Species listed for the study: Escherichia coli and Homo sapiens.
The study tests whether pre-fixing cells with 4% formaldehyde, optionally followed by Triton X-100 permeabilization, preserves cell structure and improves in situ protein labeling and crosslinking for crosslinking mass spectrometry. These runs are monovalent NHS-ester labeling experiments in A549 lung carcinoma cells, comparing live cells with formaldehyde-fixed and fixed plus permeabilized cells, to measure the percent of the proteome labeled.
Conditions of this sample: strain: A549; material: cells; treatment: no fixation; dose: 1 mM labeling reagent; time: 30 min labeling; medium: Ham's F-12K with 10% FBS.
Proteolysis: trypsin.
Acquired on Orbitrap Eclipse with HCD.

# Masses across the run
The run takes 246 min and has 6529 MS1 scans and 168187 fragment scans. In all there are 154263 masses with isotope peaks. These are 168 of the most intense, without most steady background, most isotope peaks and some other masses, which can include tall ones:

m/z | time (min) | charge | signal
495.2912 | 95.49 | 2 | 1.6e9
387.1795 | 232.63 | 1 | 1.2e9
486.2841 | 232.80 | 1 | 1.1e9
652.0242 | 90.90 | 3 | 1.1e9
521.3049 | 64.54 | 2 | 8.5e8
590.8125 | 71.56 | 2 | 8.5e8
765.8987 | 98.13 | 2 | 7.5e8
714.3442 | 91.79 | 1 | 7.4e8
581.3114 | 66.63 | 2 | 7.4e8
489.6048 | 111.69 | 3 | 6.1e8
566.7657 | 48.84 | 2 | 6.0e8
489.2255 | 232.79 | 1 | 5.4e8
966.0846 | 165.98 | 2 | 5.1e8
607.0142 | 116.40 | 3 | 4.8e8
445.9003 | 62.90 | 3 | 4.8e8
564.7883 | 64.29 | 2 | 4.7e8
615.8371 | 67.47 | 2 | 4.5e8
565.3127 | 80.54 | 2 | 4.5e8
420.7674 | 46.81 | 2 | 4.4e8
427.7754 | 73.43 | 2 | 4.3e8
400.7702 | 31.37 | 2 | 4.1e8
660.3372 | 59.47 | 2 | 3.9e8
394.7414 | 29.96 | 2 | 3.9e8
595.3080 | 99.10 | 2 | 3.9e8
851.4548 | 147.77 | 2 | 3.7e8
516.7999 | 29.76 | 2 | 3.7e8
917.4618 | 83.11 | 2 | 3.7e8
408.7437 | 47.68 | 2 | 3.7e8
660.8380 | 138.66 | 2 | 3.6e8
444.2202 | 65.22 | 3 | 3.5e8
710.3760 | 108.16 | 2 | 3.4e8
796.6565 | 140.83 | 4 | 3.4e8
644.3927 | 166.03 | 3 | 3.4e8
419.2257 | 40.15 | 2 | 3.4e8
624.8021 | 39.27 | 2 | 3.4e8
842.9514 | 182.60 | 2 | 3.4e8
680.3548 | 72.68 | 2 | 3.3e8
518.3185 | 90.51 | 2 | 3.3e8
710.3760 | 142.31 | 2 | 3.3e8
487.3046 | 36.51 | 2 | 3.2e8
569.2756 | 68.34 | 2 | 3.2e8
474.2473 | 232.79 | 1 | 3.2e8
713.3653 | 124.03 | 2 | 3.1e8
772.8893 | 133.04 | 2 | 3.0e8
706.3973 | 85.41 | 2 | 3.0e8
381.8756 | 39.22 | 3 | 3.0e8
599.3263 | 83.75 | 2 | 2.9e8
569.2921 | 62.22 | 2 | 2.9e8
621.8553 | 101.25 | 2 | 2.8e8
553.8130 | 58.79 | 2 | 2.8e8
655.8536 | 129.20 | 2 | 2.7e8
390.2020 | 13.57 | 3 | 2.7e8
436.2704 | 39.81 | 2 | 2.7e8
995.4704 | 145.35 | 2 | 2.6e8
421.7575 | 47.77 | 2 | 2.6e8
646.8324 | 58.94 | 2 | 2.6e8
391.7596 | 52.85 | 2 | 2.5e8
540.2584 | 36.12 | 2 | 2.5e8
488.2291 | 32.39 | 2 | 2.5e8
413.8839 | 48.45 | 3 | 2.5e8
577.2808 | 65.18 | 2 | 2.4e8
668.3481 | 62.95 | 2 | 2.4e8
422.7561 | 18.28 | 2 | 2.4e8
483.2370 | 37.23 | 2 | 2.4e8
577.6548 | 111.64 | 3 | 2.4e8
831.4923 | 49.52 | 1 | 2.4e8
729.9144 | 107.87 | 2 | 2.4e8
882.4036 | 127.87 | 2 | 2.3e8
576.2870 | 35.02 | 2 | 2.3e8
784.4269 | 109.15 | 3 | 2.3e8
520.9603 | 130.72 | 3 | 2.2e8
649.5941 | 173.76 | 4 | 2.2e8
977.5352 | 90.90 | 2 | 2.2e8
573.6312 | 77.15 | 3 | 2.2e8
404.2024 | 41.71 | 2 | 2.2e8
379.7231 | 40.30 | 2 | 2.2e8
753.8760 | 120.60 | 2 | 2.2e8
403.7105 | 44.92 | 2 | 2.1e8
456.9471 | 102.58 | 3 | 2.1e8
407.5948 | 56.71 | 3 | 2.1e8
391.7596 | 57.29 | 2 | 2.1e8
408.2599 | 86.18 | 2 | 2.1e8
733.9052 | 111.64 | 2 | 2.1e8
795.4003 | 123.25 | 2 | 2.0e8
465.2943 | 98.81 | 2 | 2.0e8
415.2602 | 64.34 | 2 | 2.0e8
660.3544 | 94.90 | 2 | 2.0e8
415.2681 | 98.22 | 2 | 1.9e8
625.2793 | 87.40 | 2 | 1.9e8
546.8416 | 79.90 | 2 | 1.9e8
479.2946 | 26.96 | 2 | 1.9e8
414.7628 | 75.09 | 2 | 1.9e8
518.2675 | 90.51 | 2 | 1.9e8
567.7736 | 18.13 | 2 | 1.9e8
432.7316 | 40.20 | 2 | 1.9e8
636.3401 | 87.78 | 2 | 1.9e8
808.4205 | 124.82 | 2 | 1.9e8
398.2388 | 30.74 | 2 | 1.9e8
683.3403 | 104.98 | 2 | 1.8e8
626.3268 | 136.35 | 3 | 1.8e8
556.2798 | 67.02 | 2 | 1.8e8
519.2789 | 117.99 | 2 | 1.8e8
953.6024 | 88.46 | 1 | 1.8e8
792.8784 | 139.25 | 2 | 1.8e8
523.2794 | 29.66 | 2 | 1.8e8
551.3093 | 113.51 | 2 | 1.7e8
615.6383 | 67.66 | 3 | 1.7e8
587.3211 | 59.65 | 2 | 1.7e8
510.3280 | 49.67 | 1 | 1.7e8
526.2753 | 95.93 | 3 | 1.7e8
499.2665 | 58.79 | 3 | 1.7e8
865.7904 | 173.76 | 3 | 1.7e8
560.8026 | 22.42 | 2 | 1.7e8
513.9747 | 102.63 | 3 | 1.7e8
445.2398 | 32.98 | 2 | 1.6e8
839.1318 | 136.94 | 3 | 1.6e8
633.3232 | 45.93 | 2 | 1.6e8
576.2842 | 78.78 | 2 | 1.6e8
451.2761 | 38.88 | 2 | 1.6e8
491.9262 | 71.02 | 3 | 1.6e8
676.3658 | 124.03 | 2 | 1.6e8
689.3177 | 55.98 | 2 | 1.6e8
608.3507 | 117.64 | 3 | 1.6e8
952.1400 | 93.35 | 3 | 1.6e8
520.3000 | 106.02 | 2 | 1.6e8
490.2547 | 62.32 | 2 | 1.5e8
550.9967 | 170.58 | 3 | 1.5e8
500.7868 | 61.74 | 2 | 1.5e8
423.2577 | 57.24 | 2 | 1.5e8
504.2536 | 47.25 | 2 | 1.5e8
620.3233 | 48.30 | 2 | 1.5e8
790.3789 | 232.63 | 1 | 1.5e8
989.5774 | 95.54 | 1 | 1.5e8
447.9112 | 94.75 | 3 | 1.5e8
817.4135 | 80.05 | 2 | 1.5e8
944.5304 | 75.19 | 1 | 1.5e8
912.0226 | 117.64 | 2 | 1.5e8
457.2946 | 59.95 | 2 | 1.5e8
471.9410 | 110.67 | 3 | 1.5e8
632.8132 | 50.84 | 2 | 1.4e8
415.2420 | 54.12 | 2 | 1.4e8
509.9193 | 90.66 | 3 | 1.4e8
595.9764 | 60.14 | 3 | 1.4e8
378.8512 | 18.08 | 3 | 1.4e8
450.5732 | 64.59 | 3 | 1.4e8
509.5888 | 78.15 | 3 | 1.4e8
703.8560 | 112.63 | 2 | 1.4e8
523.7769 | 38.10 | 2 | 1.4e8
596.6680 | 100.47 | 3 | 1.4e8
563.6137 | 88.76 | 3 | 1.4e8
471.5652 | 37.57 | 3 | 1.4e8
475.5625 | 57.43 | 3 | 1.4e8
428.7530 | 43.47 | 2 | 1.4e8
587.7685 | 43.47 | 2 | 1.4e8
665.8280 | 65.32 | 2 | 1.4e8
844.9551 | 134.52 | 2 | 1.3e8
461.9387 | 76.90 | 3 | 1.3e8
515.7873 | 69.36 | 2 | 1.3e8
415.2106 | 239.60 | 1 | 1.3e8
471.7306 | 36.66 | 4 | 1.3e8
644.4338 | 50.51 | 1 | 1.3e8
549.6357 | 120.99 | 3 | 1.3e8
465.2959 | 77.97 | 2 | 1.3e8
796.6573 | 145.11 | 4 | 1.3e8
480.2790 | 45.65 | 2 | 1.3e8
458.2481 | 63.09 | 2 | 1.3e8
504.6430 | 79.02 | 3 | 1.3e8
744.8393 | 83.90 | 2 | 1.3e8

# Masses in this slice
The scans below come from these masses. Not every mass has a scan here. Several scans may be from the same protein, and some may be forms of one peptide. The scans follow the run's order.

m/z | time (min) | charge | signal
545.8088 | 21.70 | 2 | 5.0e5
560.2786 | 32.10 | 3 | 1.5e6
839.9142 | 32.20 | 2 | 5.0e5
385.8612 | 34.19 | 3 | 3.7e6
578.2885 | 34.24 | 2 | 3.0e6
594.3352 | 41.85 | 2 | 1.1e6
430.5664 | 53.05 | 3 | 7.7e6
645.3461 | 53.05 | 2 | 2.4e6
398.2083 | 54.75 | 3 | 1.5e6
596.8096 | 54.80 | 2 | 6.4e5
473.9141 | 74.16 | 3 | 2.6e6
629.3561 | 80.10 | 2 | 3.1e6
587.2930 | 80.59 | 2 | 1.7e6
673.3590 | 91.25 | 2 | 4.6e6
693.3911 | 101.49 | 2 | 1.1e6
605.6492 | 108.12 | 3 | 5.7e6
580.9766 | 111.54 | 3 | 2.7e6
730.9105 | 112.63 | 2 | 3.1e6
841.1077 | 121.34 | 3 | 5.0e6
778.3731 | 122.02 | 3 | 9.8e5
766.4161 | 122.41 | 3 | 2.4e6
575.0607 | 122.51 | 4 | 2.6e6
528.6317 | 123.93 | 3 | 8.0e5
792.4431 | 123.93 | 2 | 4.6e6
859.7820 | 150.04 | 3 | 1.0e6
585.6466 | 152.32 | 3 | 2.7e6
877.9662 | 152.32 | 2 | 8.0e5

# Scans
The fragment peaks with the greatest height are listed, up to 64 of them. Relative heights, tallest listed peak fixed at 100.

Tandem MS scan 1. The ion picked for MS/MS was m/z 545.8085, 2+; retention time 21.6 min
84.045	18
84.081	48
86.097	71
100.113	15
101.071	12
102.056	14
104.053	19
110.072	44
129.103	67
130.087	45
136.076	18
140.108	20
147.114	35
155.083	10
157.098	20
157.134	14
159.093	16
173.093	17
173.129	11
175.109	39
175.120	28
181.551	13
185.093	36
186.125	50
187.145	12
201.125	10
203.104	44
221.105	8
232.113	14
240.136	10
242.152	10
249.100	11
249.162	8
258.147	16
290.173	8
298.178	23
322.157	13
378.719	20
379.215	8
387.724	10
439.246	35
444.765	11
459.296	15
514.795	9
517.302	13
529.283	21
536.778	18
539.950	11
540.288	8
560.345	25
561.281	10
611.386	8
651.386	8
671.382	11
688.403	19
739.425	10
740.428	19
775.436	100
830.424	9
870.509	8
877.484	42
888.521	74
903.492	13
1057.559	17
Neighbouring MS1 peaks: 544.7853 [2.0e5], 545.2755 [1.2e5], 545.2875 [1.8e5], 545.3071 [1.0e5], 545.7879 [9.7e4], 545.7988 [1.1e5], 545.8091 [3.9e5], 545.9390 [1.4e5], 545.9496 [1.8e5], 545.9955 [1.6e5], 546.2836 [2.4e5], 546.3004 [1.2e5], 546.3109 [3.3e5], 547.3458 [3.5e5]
Peak annotations:
| m/z | ion |
|---|---|
| 147.11 | y1 +K |
| 459.30 | y3 +K[Propionyl]Q |
| 560.35 | y4 +T |
| 688.40 | y5 +Q |
| 775.44 | y6 +S |
| 888.52 | y7 +L |
| 444.77 | y7²⁺ |
| 203.10 | b2 +TT |
| 129.10 | y1-H2O |
| 130.09 | y1-NH3 |
| 258.15 | y2-NH3 |
| 671.38 | y5-NH3 |
| 379.22 | y6-H2O²⁺ |
| 870.51 | y7-H2O |
| 185.09 | b2-H2O |
| 298.18 | b3-H2O |
| 175.11 | a2 |
| 173.13 | int LS-CO |
| 201.13 | int LS |
| 84.05 | Imm-Q-NH3 |
| 84.08 | Imm-K-NH3 |
| 86.10 | Imm-L/I |
| 101.07 | Imm-Q |
Possible identities:
1) TTLSQTK[Propionyl]QK, 90%
Source protein: Unconventional myosin-Ib (MYO1B, O43795)

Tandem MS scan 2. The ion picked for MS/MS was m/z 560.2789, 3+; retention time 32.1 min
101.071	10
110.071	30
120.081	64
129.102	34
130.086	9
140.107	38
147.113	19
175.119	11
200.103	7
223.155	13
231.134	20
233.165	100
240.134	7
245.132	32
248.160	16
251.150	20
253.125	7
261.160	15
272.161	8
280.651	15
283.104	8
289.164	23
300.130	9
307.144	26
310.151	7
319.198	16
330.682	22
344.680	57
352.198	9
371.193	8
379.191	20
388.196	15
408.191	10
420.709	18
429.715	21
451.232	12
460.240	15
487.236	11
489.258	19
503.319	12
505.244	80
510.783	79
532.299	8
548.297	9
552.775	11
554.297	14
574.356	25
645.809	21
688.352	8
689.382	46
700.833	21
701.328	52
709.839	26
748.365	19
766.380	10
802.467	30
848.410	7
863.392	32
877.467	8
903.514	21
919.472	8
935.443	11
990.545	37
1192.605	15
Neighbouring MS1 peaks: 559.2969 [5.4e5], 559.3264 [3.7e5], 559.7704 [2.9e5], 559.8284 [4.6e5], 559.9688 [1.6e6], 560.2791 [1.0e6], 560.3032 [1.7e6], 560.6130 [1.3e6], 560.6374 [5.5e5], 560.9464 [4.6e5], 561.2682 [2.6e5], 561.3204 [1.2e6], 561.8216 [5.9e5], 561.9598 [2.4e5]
Peak annotations:
| m/z | ion |
|---|---|
| 147.11 | y1 +K |
| 307.14 | y2 +C[Carbamidomethyl] |
| 408.19 | y3 +T |
| 505.24 | y4 +P |
| 253.13 | y4²⁺ |
| 748.37 | y7 +GSV |
| 863.39 | y8 +N[Deamidated] |
| 645.81 | y12²⁺ |
| 709.84 | y13²⁺ +Q |
| 766.38 | y14²⁺ +I |
| 261.16 | b2 +FI |
| 129.10 | y1-H2O |
| 130.09 | y1-NH3 |
| 487.24 | y4-H2O |
| 700.83 | y13-H2O²⁺ |
| 701.33 | y13-NH3²⁺ |
| 233.17 | a2 |
| 300.13 | int QGN |
| 101.07 | Imm-Q |
| 120.08 | Imm-F |
Possible identities:
1) FIQGNQKN[Deamidated]GSVPTC[Carbamidomethyl]K, 99%
Source protein: Unconventional myosin-Ib (MYO1B, O43795)

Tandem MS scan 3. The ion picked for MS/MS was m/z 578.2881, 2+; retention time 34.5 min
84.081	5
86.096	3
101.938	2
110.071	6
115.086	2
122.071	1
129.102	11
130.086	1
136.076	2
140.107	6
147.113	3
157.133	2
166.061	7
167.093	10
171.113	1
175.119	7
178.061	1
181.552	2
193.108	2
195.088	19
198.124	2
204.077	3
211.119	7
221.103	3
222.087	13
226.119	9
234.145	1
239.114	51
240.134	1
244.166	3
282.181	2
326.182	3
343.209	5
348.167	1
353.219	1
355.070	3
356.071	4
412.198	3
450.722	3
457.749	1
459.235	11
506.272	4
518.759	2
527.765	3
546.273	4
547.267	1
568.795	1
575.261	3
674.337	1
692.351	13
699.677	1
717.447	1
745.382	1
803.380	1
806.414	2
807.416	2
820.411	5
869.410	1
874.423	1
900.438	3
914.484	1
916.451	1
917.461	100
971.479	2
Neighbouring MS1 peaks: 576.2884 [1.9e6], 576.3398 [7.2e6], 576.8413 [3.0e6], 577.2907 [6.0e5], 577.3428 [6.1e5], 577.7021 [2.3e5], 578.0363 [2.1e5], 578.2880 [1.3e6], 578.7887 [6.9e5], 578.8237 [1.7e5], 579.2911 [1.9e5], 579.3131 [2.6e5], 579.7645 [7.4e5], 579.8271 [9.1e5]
Peak annotations:
| m/z | ion |
|---|---|
| 175.12 | y1 +R |
| 343.21 | y3 +PA |
| 506.27 | y4 +Y |
| 692.35 | y5 +W |
| 820.41 | y6 +Q |
| 917.46 | y7 +P |
| 459.24 | y7²⁺ |
| 527.77 | y8²⁺ +H |
| 239.11 | b2 +TH |
| 326.18 | y3-NH3 |
| 803.38 | y6-NH3 |
| 900.44 | y7-NH3 |
| 450.72 | y7-NH3²⁺ |
| 221.10 | b2-H2O |
| 211.12 | a2 |
| 198.12 | int PQ-CO |
| 226.12 | int PQ |
| 412.20 | int PQW |
| 575.26 | int PQWY |
| 110.07 | Imm-H |
| 136.08 | Imm-Y |
Possible identities:
1) THPQWYPAR, 99%
Source protein: Very-long-chain enoyl-CoA reductase (TECR, Q9NZ01)

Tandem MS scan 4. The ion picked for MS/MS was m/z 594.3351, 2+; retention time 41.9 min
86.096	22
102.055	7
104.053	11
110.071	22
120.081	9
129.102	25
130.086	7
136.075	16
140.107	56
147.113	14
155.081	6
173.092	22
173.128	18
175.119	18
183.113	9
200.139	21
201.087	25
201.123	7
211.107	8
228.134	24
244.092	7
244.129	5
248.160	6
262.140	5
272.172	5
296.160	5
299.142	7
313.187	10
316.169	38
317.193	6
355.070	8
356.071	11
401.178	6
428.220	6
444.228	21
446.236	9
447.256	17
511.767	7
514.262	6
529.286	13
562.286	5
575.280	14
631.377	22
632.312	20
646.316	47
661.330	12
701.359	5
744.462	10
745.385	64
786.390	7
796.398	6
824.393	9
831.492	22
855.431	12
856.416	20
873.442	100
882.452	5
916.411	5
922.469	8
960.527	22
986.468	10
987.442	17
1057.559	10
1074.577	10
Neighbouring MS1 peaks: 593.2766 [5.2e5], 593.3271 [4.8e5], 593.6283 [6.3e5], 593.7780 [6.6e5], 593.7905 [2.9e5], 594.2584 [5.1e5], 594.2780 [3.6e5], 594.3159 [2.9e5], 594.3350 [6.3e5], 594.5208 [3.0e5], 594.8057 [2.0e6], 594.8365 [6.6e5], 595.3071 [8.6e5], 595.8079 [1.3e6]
Peak annotations:
| m/z | ion |
|---|---|
| 147.11 | y1 +K |
| 248.16 | y2 +T |
| 447.26 | y4 +AQ |
| 631.38 | y5 +K[Propionyl] |
| 744.46 | y6 +I |
| 831.49 | y7 +S |
| 960.53 | y8 +E |
| 1074.58 | y9 +N |
| 228.13 | b2 +IN |
| 129.10 | y1-H2O |
| 130.09 | y1-NH3 |
| 1057.56 | y9-NH3 |
| 211.11 | b2-NH3 |
| 200.14 | a2 |
| 86.10 | Imm-L/I |
| 102.06 | Imm-E |
Possible identities:
1) INESIK[Propionyl]AQTK, 90%
Source protein: Unconventional myosin-Ib (MYO1B, O43795)

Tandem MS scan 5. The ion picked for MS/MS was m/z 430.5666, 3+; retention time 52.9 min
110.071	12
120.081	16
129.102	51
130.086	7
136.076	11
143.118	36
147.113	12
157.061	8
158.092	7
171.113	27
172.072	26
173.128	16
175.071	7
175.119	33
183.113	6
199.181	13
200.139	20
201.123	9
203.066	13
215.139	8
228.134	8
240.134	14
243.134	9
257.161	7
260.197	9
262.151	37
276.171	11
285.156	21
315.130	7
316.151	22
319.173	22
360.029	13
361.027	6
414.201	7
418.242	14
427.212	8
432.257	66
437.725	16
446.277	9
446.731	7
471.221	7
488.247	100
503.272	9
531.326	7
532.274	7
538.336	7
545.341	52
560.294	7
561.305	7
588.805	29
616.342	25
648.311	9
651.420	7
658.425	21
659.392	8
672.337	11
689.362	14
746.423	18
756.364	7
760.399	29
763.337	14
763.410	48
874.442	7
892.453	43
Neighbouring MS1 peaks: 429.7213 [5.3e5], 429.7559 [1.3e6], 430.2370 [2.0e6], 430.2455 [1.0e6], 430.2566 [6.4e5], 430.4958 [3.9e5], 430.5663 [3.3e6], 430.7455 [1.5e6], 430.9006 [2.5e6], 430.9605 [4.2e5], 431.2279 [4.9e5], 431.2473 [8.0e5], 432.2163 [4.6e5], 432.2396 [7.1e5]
Peak annotations:
| m/z | ion |
|---|---|
| 175.12 | y1 +R |
| 262.15 | y2 +S |
| 488.25 | y4 +PE |
| 616.34 | y5 +K |
| 763.41 | y6 +F |
| 892.45 | y7 +E |
| 446.73 | y7²⁺ |
| 503.27 | y8²⁺ +I |
| 560.29 | y9²⁺ +N |
| 588.81 | y10²⁺ +G |
| 171.11 | b2 +LG |
| 285.16 | b3 +N |
| 158.09 | y1-NH3 |
| 471.22 | y4-NH3 |
| 874.44 | y7-H2O |
| 437.73 | y7-H2O²⁺ |
| 143.12 | a2 |
| 257.16 | a3 |
| 172.07 | int GN |
| 200.14 | int NI-CO |
| 215.14 | int IE-CO |
| 228.13 | int NI |
| 243.13 | int IE |
| 276.17 | int FK |
| 414.20 | int GNIE |
| 120.08 | Imm-F |
Possible identities:
1) LGNIEFKPESR, 99%
Source protein: Unconventional myosin-Ib (MYO1B, O43795)
Looks chimeric with: KPVVNIITPSHVEER, charge 4, m/z 430.25; its peaks: y4 532.27, b5 538.34, b6 651.42, y6 756.36

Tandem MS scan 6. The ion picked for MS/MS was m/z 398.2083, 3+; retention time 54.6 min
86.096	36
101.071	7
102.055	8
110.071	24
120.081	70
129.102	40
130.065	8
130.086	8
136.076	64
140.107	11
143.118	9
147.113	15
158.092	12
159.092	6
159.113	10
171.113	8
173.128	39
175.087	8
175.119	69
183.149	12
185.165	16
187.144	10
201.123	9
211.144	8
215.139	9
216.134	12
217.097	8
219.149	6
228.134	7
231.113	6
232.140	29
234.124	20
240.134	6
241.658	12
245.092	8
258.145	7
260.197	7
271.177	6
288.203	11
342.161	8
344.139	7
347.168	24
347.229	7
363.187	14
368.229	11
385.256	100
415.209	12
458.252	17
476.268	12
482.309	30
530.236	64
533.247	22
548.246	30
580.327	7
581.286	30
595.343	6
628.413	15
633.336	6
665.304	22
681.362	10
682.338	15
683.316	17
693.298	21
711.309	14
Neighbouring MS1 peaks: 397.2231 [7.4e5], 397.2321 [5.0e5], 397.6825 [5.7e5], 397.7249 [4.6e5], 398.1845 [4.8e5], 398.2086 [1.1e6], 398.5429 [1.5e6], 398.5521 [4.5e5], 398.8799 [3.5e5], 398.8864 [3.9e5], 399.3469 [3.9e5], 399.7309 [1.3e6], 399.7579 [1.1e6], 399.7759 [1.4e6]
Peak annotations:
| m/z | ion |
|---|---|
| 175.12 | y1 +R |
| 288.20 | y2 +L |
| 385.26 | y3 +P |
| 482.31 | y4 +P |
| 241.66 | y4²⁺ |
| 548.25 | b4 |
| 711.31 | b5 +Y |
| 158.09 | y1-NH3 |
| 271.18 | y2-NH3 |
| 368.23 | y3-NH3 |
| 415.21 | b3-H2O |
| 530.24 | b4-H2O |
| 693.30 | b5-H2O |
| 102.06 | a1 |
| 683.32 | a5 |
| 183.15 | int PL-CO |
| 211.14 | int PL |
| 86.10 | Imm-L/I |
| 120.08 | Imm-F |
| 136.08 | Imm-Y |
Possible identities:
1) EFRDYPPLR, 99%
Source protein: Very-long-chain enoyl-CoA reductase (TECR, Q9NZ01)

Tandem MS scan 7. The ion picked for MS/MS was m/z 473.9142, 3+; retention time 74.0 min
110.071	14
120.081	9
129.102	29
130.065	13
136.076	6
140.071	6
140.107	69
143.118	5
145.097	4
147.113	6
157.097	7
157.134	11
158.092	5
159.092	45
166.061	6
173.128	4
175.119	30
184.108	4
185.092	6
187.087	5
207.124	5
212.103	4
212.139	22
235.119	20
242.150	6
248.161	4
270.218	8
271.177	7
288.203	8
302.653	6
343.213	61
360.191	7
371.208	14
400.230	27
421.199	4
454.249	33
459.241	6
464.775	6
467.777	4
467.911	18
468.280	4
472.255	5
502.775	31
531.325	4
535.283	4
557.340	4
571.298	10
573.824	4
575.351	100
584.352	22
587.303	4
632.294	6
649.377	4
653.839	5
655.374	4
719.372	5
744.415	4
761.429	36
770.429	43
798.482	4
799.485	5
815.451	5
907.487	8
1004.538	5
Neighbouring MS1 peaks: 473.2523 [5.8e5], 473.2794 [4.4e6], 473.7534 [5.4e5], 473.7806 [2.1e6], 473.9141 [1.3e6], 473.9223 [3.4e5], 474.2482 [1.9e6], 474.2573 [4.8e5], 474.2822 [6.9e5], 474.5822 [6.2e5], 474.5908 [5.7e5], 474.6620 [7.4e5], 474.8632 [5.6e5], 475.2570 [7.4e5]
Peak annotations:
| m/z | ion |
|---|---|
| 175.12 | y1 +R |
| 343.21 | y3 +PA |
| 400.23 | y4 +G |
| 584.35 | y5 +K[Propionyl] |
| 770.43 | y6 +W |
| 907.49 | y7 +H |
| 454.25 | y7²⁺ |
| 1004.54 | y8 +P |
| 502.78 | y8²⁺ |
| 158.09 | y1-NH3 |
| 587.30 | y9-NH3²⁺ |
| 212.10 | b2-H2O |
| 632.29 | b5-H2O |
| 467.91 | precursor-H2O³⁺ |
| 207.12 | int PH-CO |
| 235.12 | int PH |
| 242.15 | int K[Propionyl]G |
| 371.21 | int WK[Propionyl] |
| 421.20 | int WPH |
| 110.07 | Imm-H |
| 159.09 | Imm-W |
Possible identities:
1) QTWPHWK[Propionyl]GPAR, 90%
Source protein: Unconventional myosin-Ib (MYO1B, O43795)

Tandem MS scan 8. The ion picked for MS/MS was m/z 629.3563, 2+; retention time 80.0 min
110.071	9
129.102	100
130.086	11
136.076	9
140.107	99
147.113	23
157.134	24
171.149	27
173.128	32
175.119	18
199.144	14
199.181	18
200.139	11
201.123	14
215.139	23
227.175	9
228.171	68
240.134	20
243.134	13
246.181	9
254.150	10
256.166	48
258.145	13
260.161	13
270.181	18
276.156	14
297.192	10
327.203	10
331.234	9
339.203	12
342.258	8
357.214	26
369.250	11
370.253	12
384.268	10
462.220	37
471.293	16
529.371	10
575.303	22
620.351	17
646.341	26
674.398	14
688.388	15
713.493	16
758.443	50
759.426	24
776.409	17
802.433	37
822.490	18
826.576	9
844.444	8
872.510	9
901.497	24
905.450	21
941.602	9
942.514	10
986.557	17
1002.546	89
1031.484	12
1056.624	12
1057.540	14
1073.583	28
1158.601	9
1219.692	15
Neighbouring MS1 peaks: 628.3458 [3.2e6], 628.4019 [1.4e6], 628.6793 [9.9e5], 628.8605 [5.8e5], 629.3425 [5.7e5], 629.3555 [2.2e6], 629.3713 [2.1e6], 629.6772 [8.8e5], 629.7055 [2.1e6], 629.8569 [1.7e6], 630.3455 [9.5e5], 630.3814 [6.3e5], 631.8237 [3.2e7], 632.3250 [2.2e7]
Peak annotations:
| m/z | ion |
|---|---|
| 147.11 | y1 +K |
| 276.16 | y2 +E |
| 462.22 | y4 +GE |
| 575.30 | y5 +L |
| 688.39 | y6 +L |
| 802.43 | y7 +N |
| 901.50 | y8 +V |
| 1002.55 | y9 +T |
| 1073.58 | y10 +A |
| 256.17 | b2 +K[Propionyl]A |
| 357.21 | b3 +T |
| 129.10 | y1-H2O |
| 130.09 | y1-NH3 |
| 258.15 | y2-H2O |
| 339.20 | b3-H2O |
| 157.13 | a1 |
| 228.17 | a2 |
| 620.35 | precursor-H2O²⁺ |
| 327.20 | int VNL |
Possible identities:
1) K[Propionyl]ATVNLLGEEK, 90%
Source protein: Receptor expression-enhancing protein 5 (REEP5, Q00765)

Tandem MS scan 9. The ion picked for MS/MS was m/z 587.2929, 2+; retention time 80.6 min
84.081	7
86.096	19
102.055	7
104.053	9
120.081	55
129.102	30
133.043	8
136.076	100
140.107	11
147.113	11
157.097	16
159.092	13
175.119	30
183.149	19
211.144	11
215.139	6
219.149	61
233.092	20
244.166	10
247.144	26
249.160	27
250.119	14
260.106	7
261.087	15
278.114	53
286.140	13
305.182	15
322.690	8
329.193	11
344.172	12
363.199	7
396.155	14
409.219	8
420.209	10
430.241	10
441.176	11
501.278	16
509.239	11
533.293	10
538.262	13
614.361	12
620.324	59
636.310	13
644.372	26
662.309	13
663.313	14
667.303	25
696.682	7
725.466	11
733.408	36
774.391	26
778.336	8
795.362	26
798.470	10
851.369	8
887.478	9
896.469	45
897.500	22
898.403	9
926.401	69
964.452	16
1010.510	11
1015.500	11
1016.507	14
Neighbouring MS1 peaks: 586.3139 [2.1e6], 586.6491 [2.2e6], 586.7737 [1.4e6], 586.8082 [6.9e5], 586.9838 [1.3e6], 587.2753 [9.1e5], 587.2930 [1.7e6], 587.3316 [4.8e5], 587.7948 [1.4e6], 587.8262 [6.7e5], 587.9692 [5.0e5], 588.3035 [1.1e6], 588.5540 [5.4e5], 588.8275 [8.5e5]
Peak annotations:
| m/z | ion |
|---|---|
| 147.11 | y1 +K |
| 305.18 | y3 +SA |
| 420.21 | y4 +D |
| 533.29 | y5 +L |
| 620.32 | y6 +S |
| 733.41 | y7 +L |
| 896.47 | y8 +Y |
| 1010.51 | y9 +N |
| 278.11 | b2 +YN |
| 441.18 | b3 +Y |
| 129.10 | y1-H2O |
| 261.09 | b2-NH3 |
| 250.12 | a2 |
| 84.08 | Imm-K-NH3 |
| 86.10 | Imm-L/I |
| 136.08 | Imm-Y |
Possible identities:
1) YNYLSLDSAK, 99%
Source protein: Unconventional myosin-Ib (MYO1B, O43795)
Looks chimeric with: GVEIC[Carbamidomethyl]IATPGR, charge 2, m/z 586.81; its peaks: b2 157.10, y1 175.12, b3 286.14, y3 329.19, y4 430.24, y5 501.28, y6 614.36, y7 774.39, y8 887.48

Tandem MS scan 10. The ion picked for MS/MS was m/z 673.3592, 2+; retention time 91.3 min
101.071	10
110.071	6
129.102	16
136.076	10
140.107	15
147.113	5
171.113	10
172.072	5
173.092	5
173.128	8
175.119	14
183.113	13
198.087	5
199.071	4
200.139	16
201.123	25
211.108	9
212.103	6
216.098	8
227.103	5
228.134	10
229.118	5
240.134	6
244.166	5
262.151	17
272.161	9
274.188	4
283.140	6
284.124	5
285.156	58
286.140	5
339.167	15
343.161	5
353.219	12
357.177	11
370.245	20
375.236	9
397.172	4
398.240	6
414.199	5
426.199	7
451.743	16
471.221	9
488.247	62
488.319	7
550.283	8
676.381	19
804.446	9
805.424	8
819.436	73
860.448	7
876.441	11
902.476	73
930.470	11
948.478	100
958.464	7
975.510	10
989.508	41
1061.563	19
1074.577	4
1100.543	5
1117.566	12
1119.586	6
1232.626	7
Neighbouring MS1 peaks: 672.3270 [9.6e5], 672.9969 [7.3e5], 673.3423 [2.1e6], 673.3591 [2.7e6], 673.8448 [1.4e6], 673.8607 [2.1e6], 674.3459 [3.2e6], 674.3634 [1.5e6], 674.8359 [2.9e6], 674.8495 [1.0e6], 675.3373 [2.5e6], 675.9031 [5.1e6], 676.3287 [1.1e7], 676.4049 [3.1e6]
Compared with scan 5, this peptide measures about 56.03 Da heavier. Shared peaks include that scan's b2, b3, y1, y2 and y4. Shifted by that mass: scan 5's y6 to 819.44, y7 to 948.48.
Peak annotations:
| m/z | ion |
|---|---|
| 175.12 | y1 +R |
| 262.15 | y2 +S |
| 488.25 | y4 +PE |
| 819.44 | y6 +FK[Propionyl] |
| 948.48 | y7 +E |
| 1061.56 | y8 +I |
| 1232.63 | y10 +GN |
| 171.11 | b2 +LG |
| 285.16 | b3 +N |
| 398.24 | b4 +I |
| 471.22 | y4-NH3 |
| 930.47 | y7-H2O |
| 370.25 | a4 |
| 172.07 | int GN |
| 200.14 | int NI-CO |
| 227.10 | int PE |
| 228.13 | int NI |
| 339.17 | int NIE-H2O |
| 357.18 | int NIE |
| 414.20 | int GNIE |
Possible identities:
1) LGNIEFK[Propionyl]PESR, 90%
Source protein: Unconventional myosin-Ib (MYO1B, O43795)

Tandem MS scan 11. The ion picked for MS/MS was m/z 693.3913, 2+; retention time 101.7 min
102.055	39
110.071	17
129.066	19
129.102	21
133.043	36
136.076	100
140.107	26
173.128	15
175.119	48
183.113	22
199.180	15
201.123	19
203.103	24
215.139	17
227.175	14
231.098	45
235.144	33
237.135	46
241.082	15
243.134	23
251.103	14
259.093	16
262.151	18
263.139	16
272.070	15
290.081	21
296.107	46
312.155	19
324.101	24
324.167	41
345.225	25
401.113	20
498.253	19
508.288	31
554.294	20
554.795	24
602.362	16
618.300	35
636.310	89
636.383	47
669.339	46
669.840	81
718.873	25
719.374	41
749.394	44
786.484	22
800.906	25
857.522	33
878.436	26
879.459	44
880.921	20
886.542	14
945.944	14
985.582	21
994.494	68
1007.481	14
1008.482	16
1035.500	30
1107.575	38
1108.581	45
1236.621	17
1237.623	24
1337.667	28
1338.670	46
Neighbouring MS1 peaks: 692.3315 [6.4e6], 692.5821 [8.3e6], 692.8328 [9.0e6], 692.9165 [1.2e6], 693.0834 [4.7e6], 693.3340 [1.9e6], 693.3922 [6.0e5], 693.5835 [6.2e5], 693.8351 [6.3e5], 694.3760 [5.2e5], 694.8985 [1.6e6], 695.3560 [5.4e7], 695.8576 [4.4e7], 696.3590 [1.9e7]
Peak annotations:
| m/z | ion |
|---|---|
| 175.12 | y1 +R |
| 262.15 | y2 +S |
| 602.36 | y5 +QLV |
| 786.48 | y6 +K[Propionyl] |
| 857.52 | y7 +A |
| 985.58 | y8 +Q |
| 201.12 | b2 +LS |
| 183.11 | b2-H2O |
| 173.13 | a2 |
| 102.06 | Imm-E |
Possible identities:
1) LSAEQAK[Propionyl]QLVSR, 40%
Source protein: Cell cycle and apoptosis regulator protein 2 (CCAR2, Q8N163), if the peptide is right

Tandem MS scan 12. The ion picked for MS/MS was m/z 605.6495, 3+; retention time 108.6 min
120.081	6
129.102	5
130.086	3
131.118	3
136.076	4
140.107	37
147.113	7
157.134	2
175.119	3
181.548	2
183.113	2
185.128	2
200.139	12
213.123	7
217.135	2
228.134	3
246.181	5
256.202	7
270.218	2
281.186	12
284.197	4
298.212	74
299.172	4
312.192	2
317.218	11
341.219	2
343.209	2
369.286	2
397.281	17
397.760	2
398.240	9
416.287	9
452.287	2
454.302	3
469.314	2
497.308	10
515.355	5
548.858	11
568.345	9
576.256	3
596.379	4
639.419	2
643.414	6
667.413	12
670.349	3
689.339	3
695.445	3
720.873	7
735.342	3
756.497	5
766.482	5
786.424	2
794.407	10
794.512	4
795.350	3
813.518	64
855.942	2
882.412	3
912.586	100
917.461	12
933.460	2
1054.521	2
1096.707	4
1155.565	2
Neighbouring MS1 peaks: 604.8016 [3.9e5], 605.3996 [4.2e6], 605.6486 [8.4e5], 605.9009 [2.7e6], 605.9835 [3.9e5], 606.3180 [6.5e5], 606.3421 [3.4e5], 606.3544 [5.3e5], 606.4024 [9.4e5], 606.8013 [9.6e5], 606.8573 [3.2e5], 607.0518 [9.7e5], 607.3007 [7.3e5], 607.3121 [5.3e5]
Peak annotations:
| m/z | ion |
|---|---|
| 175.12 | y1 +R |
| 343.21 | y3 +PA |
| 917.46 | y7 |
| 1054.52 | y8 +H |
| 1155.57 | y9 +T |
| 670.35 | y10²⁺ +K[Propionyl] |
| 720.87 | y11²⁺ +T |
| 794.41 | y12²⁺ +F |
| 228.13 | b2 +NL |
| 200.14 | a2 |
| 120.08 | Imm-F |
| 136.08 | Imm-Y |
Possible identities:
1) NLFTK[Propionyl]THPQWYPAR, 40%
Source protein: Very-long-chain enoyl-CoA reductase (TECR, Q9NZ01), if the peptide is right

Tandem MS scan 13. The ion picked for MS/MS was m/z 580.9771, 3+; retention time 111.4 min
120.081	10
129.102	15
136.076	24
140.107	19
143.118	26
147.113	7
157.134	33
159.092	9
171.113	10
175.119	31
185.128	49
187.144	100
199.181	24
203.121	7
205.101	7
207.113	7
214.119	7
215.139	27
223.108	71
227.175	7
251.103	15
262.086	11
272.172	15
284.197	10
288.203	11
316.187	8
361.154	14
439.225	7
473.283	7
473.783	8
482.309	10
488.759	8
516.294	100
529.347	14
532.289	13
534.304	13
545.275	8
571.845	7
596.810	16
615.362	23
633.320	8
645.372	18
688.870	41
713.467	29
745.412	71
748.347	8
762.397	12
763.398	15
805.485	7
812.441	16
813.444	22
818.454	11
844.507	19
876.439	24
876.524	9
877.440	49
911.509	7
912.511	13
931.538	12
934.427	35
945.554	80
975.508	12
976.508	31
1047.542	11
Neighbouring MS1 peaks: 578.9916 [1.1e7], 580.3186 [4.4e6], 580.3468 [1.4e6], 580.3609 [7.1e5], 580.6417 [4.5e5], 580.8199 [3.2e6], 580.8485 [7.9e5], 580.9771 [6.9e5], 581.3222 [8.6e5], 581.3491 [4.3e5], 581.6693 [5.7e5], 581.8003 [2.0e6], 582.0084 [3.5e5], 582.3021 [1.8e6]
Peak annotations:
| m/z | ion |
|---|---|
| 175.12 | y1 +R |
| 288.20 | y2 +L |
| 482.31 | y4 +PP |
| 645.37 | y5 +Y |
| 532.29 | y8²⁺ +FRD |
| 596.81 | y9²⁺ +E |
| 688.87 | y10²⁺ +K[Propionyl] |
| 745.41 | y11²⁺ +L |
| 251.10 | b2 +SY |
| 223.11 | a2 |
| 120.08 | Imm-F |
| 136.08 | Imm-Y |
Possible identities:
1) SYLK[Propionyl]EFRDYPPLR selected as M+1, 90%
Source protein: Very-long-chain enoyl-CoA reductase (TECR, Q9NZ01)

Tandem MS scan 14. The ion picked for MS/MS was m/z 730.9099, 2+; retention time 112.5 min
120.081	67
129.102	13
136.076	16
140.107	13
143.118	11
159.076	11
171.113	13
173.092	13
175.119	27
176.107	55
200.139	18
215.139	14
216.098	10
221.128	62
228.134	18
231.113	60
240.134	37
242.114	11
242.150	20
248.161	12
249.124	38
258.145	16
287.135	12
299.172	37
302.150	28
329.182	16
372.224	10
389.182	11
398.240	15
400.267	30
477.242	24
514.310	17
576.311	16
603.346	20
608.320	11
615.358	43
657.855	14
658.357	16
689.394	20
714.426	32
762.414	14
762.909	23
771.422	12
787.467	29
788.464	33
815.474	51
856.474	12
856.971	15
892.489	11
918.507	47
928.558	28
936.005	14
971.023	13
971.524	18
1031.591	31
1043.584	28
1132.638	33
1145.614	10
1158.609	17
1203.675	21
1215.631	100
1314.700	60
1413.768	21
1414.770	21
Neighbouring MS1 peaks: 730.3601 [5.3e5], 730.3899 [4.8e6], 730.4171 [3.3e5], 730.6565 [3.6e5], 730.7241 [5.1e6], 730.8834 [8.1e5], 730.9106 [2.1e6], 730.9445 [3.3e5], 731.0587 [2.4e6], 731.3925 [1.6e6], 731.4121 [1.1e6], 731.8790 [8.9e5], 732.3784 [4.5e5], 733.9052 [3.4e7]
Peak annotations:
| m/z | ion |
|---|---|
| 248.16 | y2 +TK |
| 603.35 | y5 +NLQ |
| 787.47 | y6 +K[Propionyl] |
| 918.51 | y7 +M |
| 1031.59 | y8 +L |
| 1132.64 | y9 +T |
| 1203.68 | y10 +A |
| 159.08 | b2 +AS |
| 258.15 | b3 +V |
| 329.18 | b4 +A |
| 1314.70 | b12 |
| 657.86 | b12²⁺ |
| 129.10 | y1-H2O |
| 240.13 | b3-H2O |
| 658.36 | b12²⁺ 13C |
Possible identities:
1) ASVATLMK[Propionyl]NLQTK, 90%
Source protein: Unconventional myosin-Ib (MYO1B, O43795)

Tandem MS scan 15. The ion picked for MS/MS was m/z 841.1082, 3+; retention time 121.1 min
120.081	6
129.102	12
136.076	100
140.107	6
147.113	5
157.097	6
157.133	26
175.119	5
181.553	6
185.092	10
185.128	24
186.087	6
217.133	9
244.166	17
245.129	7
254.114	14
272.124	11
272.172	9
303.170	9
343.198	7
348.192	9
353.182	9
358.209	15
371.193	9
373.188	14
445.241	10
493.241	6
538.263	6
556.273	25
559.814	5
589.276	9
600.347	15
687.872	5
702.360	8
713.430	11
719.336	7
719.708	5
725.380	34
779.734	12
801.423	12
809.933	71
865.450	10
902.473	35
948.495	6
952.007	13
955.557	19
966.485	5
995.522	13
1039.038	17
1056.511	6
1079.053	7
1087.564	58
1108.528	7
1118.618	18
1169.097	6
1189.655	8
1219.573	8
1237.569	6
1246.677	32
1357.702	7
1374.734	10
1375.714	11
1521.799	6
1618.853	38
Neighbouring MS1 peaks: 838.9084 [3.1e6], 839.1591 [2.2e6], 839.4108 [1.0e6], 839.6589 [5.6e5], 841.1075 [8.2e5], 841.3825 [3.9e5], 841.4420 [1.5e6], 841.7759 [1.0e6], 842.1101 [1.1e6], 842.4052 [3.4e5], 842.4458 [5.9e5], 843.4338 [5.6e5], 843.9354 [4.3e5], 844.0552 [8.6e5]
Peak annotations:
| m/z | ion |
|---|---|
| 147.11 | y1 +K |
| 244.17 | y2 +P |
| 358.21 | y3 +N |
| 600.35 | y5 +NK |
| 713.43 | y6 +I |
| 955.56 | y8 +LE |
| 1118.62 | y9 +Y |
| 559.81 | y9²⁺ |
| 1189.66 | y10 +A |
| 1246.68 | y11 +G |
| 1374.73 | y12 +Q |
| 687.87 | y12²⁺ |
| 1521.80 | y13 +F |
| 1618.85 | y14 +P |
| 809.93 | y14²⁺ |
| 902.47 | y16²⁺ +GQ |
| 952.01 | y17²⁺ +V |
| 995.52 | y18²⁺ +S |
| 1039.04 | y19²⁺ +S |
| 1087.56 | y20²⁺ +P |
| 725.38 | y20³⁺ |
| 1169.10 | y21²⁺ +Y |
| 779.73 | y21³⁺ |
| 185.13 | b2 +AL |
| 348.19 | b3 +Y |
| 445.24 | b4 +P |
| 129.10 | y1-H2O |
| 1357.70 | y12-NH3 |
| 801.42 | y14-NH3²⁺ |
| 865.45 | y15-NH3²⁺ |
| 1079.05 | y20-NH3²⁺ |
| 157.13 | a2 |
| 157.10 | int VG |
| 185.09 | int PS |
| 186.09 | int GQ |
| 217.13 | int PF-CO |
| 245.13 | int PF |
| 254.11 | int PSS-H2O |
| 272.12 | int PSS |
| 371.19 | int PSSV |
| 373.19 | int QPF |
| 556.27 | int PSSVGQ |
| 120.08 | Imm-F |
| 136.08 | Imm-Y |
Possible identities:
1) ALYPSSVGQPFQGAYLEINKNPK, 99%
Source protein: Unconventional myosin-Ib (MYO1B, O43795)

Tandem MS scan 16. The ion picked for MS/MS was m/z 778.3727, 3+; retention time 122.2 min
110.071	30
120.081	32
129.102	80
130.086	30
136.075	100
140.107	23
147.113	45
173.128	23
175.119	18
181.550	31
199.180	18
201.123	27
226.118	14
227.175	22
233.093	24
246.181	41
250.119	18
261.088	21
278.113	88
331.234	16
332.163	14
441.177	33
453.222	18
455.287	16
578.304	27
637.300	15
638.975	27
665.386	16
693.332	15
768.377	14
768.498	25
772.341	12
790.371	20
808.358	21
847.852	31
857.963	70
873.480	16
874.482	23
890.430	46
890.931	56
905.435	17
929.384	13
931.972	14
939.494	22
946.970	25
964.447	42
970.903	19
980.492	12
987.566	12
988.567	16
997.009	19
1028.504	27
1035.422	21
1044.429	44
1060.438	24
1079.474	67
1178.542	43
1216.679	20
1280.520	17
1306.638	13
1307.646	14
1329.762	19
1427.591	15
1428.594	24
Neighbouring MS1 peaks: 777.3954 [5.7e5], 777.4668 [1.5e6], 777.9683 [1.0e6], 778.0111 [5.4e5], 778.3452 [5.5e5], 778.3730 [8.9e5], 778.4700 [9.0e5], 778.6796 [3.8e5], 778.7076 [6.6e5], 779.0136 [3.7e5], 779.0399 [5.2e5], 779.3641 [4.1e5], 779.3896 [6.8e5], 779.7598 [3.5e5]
Compared with scan 9, the neutral mass is about 1159.53 Da heavier. Recurring here: scan 9's b2 and b3. Shifted by that mass: that scan's y1 to 1306.64 (y12 here).
Peak annotations:
| m/z | ion |
|---|---|
| 175.12 | y1 +R |
| 578.30 | y5 |
| 693.33 | y6 +D |
| 808.36 | y7 +D |
| 964.45 | y9 +GV |
| 1079.47 | y10 +N[Deamidated] |
| 1178.54 | y11 +V |
| 1306.64 | y12 +K |
| 790.37 | y15²⁺ +DSA |
| 890.43 | y17²⁺ +SL |
| 946.97 | y18²⁺ +L |
| 1028.50 | y19²⁺ +Y |
| 278.11 | b2 +YN |
| 441.18 | b3 +Y |
| 261.09 | b2-NH3 |
| 250.12 | a2 |
| 120.08 | Imm-F |
| 136.08 | Imm-Y |
| 890.93 | y17²⁺ 13C |
| 1307.65 | y12 13C |
Possible identities:
1) YNYLSLDSAKVN[Deamidated]GVDDAANFR, 99%
Source protein: Unconventional myosin-Ib (MYO1B, O43795)

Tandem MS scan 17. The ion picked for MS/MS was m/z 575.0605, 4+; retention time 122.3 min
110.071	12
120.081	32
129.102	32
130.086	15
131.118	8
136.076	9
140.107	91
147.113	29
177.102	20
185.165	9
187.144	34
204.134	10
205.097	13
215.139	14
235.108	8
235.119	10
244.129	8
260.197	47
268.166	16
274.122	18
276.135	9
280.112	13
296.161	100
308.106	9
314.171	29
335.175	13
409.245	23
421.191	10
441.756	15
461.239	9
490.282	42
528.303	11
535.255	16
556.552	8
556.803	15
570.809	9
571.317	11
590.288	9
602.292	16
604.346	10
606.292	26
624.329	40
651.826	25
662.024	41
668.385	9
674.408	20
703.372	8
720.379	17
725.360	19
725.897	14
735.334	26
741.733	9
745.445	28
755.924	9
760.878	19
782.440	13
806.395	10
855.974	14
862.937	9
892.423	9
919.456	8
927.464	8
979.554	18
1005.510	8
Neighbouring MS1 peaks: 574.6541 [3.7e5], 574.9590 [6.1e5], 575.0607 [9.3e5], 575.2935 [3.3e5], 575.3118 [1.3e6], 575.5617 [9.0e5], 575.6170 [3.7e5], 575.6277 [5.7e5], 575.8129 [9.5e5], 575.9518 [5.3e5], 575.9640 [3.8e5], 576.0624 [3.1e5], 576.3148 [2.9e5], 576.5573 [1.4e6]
Peak annotations:
| m/z | ion |
|---|---|
| 147.11 | y1 +K |
| 260.20 | y2 +I |
| 674.41 | y6 |
| 745.45 | y7 +A |
| 441.76 | y8²⁺ +H |
| 979.55 | y9 +P |
| 490.28 | y9²⁺ |
| 668.39 | y12²⁺ +KVE |
| 725.90 | y13²⁺ +D |
| 782.44 | y14²⁺ +L |
| 855.97 | y15²⁺ +F |
| 624.33 | y16³⁺ +C[Carbamidomethyl] |
| 662.02 | y17³⁺ +L |
| 314.17 | b2 +EK[Propionyl] |
| 862.94 | b14²⁺ |
| 129.10 | y1-H2O |
| 130.09 | y1-NH3 |
| 296.16 | b2-H2O |
| 409.25 | b3-H2O |
| 570.81 | precursor-NH3⁴⁺ |
| 187.14 | int TI-CO |
| 215.14 | int TI |
| 235.12 | int PH |
| 244.13 | int DK |
| 274.12 | int LC[Carbamidomethyl] |
| 280.11 | int C[Carbamidomethyl]F-CO |
| 308.11 | int C[Carbamidomethyl]F |
| 421.19 | int LC[Carbamidomethyl]F |
| 110.07 | Imm-H |
| 120.08 | Imm-F |
Possible identities:
1) EK[Propionyl]LC[Carbamidomethyl]FLDKVEPHATIAEIK, 90%
Source protein: Very-long-chain enoyl-CoA reductase (TECR, Q9NZ01)

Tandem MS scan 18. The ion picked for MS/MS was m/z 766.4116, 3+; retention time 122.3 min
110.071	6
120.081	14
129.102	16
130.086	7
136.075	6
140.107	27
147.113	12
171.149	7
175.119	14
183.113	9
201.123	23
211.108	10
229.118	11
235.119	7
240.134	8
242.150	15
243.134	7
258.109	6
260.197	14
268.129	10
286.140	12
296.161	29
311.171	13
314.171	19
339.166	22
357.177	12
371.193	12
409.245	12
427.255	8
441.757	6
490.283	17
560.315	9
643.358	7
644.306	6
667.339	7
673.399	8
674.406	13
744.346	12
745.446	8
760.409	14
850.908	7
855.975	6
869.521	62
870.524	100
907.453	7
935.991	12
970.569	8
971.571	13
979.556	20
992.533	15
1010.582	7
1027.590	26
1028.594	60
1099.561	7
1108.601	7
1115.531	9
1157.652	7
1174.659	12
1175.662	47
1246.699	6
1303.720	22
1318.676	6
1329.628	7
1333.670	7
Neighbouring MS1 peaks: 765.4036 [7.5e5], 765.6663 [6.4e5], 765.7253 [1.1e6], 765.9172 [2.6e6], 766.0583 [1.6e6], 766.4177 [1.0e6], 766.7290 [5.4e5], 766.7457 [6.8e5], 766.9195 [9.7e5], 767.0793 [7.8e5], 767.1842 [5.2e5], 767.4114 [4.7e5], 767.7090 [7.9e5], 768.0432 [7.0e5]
Same neutral mass as scan 17, in a different charge state and at about the same time. Recurring here: scan 17's y1, y2, y6, y7, y8²⁺, y9, y9²⁺ and y15²⁺.
Peak annotations:
| m/z | ion |
|---|---|
| 147.11 | y1 +K |
| 260.20 | y2 +I |
| 674.41 | y6 |
| 745.45 | y7 +A |
| 441.76 | y8²⁺ +H |
| 979.56 | y9 +P |
| 490.28 | y9²⁺ |
| 1108.60 | y10 +E |
| 855.98 | y15²⁺ |
| 935.99 | y16²⁺ +C[Carbamidomethyl] |
| 992.53 | y17²⁺ +L |
| 314.17 | b2 +EK[Propionyl] |
| 427.26 | b3 +L |
| 1318.68 | b10 |
| 129.10 | y1-H2O |
| 130.09 | y1-NH3 |
| 296.16 | b2-H2O |
| 409.25 | b3-H2O |
| 760.41 | precursor-H2O³⁺ |
| 110.07 | Imm-H |
| 120.08 | Imm-F |
Possible identities:
1) EK[Propionyl]LC[Carbamidomethyl]FLDKVEPHATIAEIK, 90%
Source protein: Very-long-chain enoyl-CoA reductase (TECR, Q9NZ01)

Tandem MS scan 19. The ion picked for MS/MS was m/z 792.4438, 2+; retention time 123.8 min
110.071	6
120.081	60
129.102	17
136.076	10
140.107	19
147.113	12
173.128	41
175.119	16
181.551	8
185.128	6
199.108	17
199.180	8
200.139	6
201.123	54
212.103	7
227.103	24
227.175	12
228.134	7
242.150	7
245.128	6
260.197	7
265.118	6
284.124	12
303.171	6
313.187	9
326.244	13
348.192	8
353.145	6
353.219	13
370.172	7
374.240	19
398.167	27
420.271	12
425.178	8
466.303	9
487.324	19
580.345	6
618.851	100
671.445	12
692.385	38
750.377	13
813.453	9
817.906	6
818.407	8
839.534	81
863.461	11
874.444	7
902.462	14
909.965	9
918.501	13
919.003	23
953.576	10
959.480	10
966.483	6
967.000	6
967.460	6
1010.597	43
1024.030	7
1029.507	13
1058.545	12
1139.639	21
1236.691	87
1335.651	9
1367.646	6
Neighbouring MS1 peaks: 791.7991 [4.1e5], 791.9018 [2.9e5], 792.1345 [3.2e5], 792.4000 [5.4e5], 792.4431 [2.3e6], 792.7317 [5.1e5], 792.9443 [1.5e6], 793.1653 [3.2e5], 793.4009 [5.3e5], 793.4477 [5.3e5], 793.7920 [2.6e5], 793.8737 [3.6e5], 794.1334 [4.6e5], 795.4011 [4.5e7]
Peak annotations:
| m/z | ion |
|---|---|
| 147.11 | y1 +K |
| 260.20 | y2 +L |
| 374.24 | y3 +N |
| 487.32 | y4 +I |
| 671.45 | y5 +K[Propionyl] |
| 839.53 | y7 +PA |
| 420.27 | y7²⁺ |
| 953.58 | y8 +N |
| 1010.60 | y9 +G |
| 1139.64 | y10 +E |
| 1236.69 | y11 +P |
| 618.85 | y11²⁺ |
| 692.39 | y12²⁺ +F |
| 201.12 | b2 +SL |
| 348.19 | b3 +F |
| 129.10 | y1-H2O |
| 173.13 | a2 |
| 199.11 | int PE-CO |
| 200.14 | int IN-CO |
| 212.10 | int NP |
| 227.10 | int PE |
| 228.13 | int IN |
| 245.13 | int FP |
| 284.12 | int PEG |
| 353.22 | int PAK[Propionyl] |
| 398.17 | int PEGN |
| 466.30 | int PAK[Propionyl]I |
| 580.35 | int PAK[Propionyl]IN |
| 120.08 | Imm-F |
Possible identities:
1) SLFPEGNPAK[Propionyl]INLK, 90%
Source protein: Unconventional myosin-Ib (MYO1B, O43795)

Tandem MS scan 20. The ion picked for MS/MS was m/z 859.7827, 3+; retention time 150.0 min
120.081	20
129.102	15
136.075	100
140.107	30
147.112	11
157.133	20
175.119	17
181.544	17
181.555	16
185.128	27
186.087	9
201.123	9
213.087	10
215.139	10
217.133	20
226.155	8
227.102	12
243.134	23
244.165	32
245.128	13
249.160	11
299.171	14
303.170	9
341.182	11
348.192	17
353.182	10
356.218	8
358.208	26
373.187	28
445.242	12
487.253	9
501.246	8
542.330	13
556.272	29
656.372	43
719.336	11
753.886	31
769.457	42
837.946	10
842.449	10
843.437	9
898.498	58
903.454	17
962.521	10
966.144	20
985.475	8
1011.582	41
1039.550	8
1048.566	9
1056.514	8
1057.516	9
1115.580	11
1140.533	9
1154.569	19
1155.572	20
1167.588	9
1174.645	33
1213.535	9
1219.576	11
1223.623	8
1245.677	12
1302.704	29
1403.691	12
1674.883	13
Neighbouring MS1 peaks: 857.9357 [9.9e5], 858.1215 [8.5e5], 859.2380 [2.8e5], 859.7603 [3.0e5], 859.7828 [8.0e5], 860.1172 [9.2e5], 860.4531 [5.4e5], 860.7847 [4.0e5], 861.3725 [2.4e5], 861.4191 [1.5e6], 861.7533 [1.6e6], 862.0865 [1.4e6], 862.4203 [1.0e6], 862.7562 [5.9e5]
Compared with scan 15, this peptide measures about 56.02 Da heavier. The peaks in common include that scan's b2, b3, b4, y1, y2 and y3. Moved by the same mass: scan 15's y5 to 656.37, y6 to 769.46, y8 to 1011.58, y9 to 1174.65, y10 to 1245.68.
Peak annotations:
| m/z | ion |
|---|---|
| 147.11 | y1 +K |
| 244.17 | y2 +P |
| 358.21 | y3 +N |
| 542.33 | y4 +K[Propionyl] |
| 656.37 | y5 +N |
| 769.46 | y6 +I |
| 898.50 | y7 +E |
| 1011.58 | y8 +L |
| 1174.65 | y9 +Y |
| 1245.68 | y10 +A |
| 1302.70 | y11 +G |
| 1674.88 | y14 +PFQ |
| 837.95 | y14²⁺ |
| 1115.58 | y20²⁺ |
| 185.13 | b2 +AL |
| 348.19 | b3 +Y |
| 445.24 | b4 +P |
| 903.45 | b9 |
| 1403.69 | b14 |
| 1167.59 | b21²⁺ |
| 129.10 | y1-H2O |
| 226.16 | y2-H2O |
| 341.18 | y3-NH3 |
| 157.13 | a2 |
| 186.09 | int GQ |
| 215.14 | int LE-CO |
| 217.13 | int PF-CO |
| 243.13 | int LE |
| 245.13 | int PF |
| 299.17 | int NK[Propionyl] |
| 356.22 | int LEI |
| 373.19 | int QPF |
| 501.25 | int QPFQ |
| 556.27 | int PSSVGQ |
| 120.08 | Imm-F |
| 136.08 | Imm-Y |
Possible identities:
1) ALYPSSVGQPFQGAYLEINK[Propionyl]NPK, 90%
Source protein: Unconventional myosin-Ib (MYO1B, O43795)

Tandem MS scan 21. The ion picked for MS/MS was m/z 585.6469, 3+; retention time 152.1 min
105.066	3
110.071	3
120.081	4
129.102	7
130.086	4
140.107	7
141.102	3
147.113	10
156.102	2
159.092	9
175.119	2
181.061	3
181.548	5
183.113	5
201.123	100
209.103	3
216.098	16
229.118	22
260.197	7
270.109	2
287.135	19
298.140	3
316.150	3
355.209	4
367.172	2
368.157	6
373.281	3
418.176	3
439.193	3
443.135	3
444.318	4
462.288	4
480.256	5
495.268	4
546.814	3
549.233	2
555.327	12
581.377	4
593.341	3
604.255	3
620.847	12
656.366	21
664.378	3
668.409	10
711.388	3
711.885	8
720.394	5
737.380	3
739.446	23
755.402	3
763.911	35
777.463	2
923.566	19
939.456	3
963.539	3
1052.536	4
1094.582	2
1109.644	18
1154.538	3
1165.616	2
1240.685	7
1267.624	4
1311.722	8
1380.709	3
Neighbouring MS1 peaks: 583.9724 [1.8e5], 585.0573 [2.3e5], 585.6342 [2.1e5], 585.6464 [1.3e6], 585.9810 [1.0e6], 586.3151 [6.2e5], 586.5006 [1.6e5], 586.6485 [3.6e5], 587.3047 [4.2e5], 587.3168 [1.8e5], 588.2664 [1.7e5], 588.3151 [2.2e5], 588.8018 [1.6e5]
Peak annotations:
| m/z | ion |
|---|---|
| 147.11 | y1 +K |
| 260.20 | y2 +I |
| 373.28 | y3 +L |
| 444.32 | y4 +A |
| 581.38 | y5 +H |
| 668.41 | y6 +S |
| 739.45 | y7 +A |
| 923.57 | y8 +K[Propionyl] |
| 462.29 | y8²⁺ |
| 1109.64 | y9 +W |
| 555.33 | y9²⁺ |
| 1240.69 | y10 +M |
| 620.85 | y10²⁺ |
| 1311.72 | y11 +A |
| 656.37 | y11²⁺ |
| 720.39 | y12²⁺ +Q |
| 763.91 | y13²⁺ +S |
| 229.12 | b2 +DL |
| 316.15 | b3 +S |
| 129.10 | y1-H2O |
| 130.09 | y1-NH3 |
| 546.81 | y9-NH3²⁺ |
| 711.39 | y12-H2O²⁺ |
| 711.89 | y12-NH3²⁺ |
| 755.40 | y13-NH3²⁺ |
| 298.14 | b3-H2O |
| 201.12 | a2 |
| 209.10 | int HA |
| 216.10 | int SQ |
| 287.14 | int SQA |
| 367.17 | int ASHA |
| 418.18 | int SQAM |
| 480.26 | int K[Propionyl]ASH |
| 110.07 | Imm-H |
| 159.09 | Imm-W |
Possible identities:
1) DLSQAMWK[Propionyl]ASHALIK, 90%
Source protein: Unconventional myosin-Ib (MYO1B, O43795)

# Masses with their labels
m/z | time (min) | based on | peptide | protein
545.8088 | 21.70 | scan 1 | TTLSQTK[Propionyl]QK | MYO1B
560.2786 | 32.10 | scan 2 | FIQGNQKN[Deamidated]GSVPTC[Carbamidomethyl]K | MYO1B
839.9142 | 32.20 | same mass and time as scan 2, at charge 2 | FIQGNQKN[Deamidated]GSVPTC[Carbamidomethyl]K | MYO1B
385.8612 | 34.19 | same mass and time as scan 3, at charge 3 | THPQWYPAR | TECR
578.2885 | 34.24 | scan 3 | THPQWYPAR | TECR
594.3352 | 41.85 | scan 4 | INESIK[Propionyl]AQTK | MYO1B
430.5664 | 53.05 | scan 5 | LGNIEFKPESR | MYO1B
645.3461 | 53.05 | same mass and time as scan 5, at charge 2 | LGNIEFKPESR | MYO1B
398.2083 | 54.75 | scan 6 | EFRDYPPLR | TECR
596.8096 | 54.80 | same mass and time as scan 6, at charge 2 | EFRDYPPLR | TECR
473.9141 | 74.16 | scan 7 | QTWPHWK[Propionyl]GPAR | MYO1B
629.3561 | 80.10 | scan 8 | K[Propionyl]ATVNLLGEEK | REEP5
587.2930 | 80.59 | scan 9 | YNYLSLDSAK | MYO1B
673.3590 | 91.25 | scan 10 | LGNIEFK[Propionyl]PESR | MYO1B
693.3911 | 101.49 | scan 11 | LSAEQAK[Propionyl]QLVSR (only a guess) | CCAR2, if the peptide is right
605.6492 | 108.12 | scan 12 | NLFTK[Propionyl]THPQWYPAR (only a guess) | TECR, if the peptide is right
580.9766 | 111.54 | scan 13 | SYLK[Propionyl]EFRDYPPLR selected as M+1 | TECR
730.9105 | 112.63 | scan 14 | ASVATLMK[Propionyl]NLQTK | MYO1B
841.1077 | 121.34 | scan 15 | ALYPSSVGQPFQGAYLEINKNPK | MYO1B
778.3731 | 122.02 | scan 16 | YNYLSLDSAKVN[Deamidated]GVDDAANFR | MYO1B
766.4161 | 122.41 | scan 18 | EK[Propionyl]LC[Carbamidomethyl]FLDKVEPHATIAEIK | TECR
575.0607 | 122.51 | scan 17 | EK[Propionyl]LC[Carbamidomethyl]FLDKVEPHATIAEIK | TECR
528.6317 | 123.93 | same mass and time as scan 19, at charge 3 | SLFPEGNPAK[Propionyl]INLK | MYO1B
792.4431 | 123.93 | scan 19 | SLFPEGNPAK[Propionyl]INLK | MYO1B
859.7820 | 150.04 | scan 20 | ALYPSSVGQPFQGAYLEINK[Propionyl]NPK | MYO1B
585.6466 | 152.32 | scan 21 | DLSQAMWK[Propionyl]ASHALIK | MYO1B
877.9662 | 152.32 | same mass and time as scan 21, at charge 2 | DLSQAMWK[Propionyl]ASHALIK | MYO1B

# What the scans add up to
- Scans 1, 2, 4, 5, 7, 9, 10, 14, 15, 16, 19, 20 and 21: 11 peptides of Unconventional myosin-Ib (MYO1B, O43795). These scans cover residues 232-252, 281-291, 368-377, 537-565, 576-588, 651-661, 953-975, 1080-1088 and 1110-1124 of its 1136 residues.
- Scans 3, 6, 13, 17 and 18: 4 peptides of Very-long-chain enoyl-CoA reductase (TECR, Q9NZ01). These scans cover residues 15-33, 39-47 and 288-300 of its 308 residues. Scan 12 may belong here too.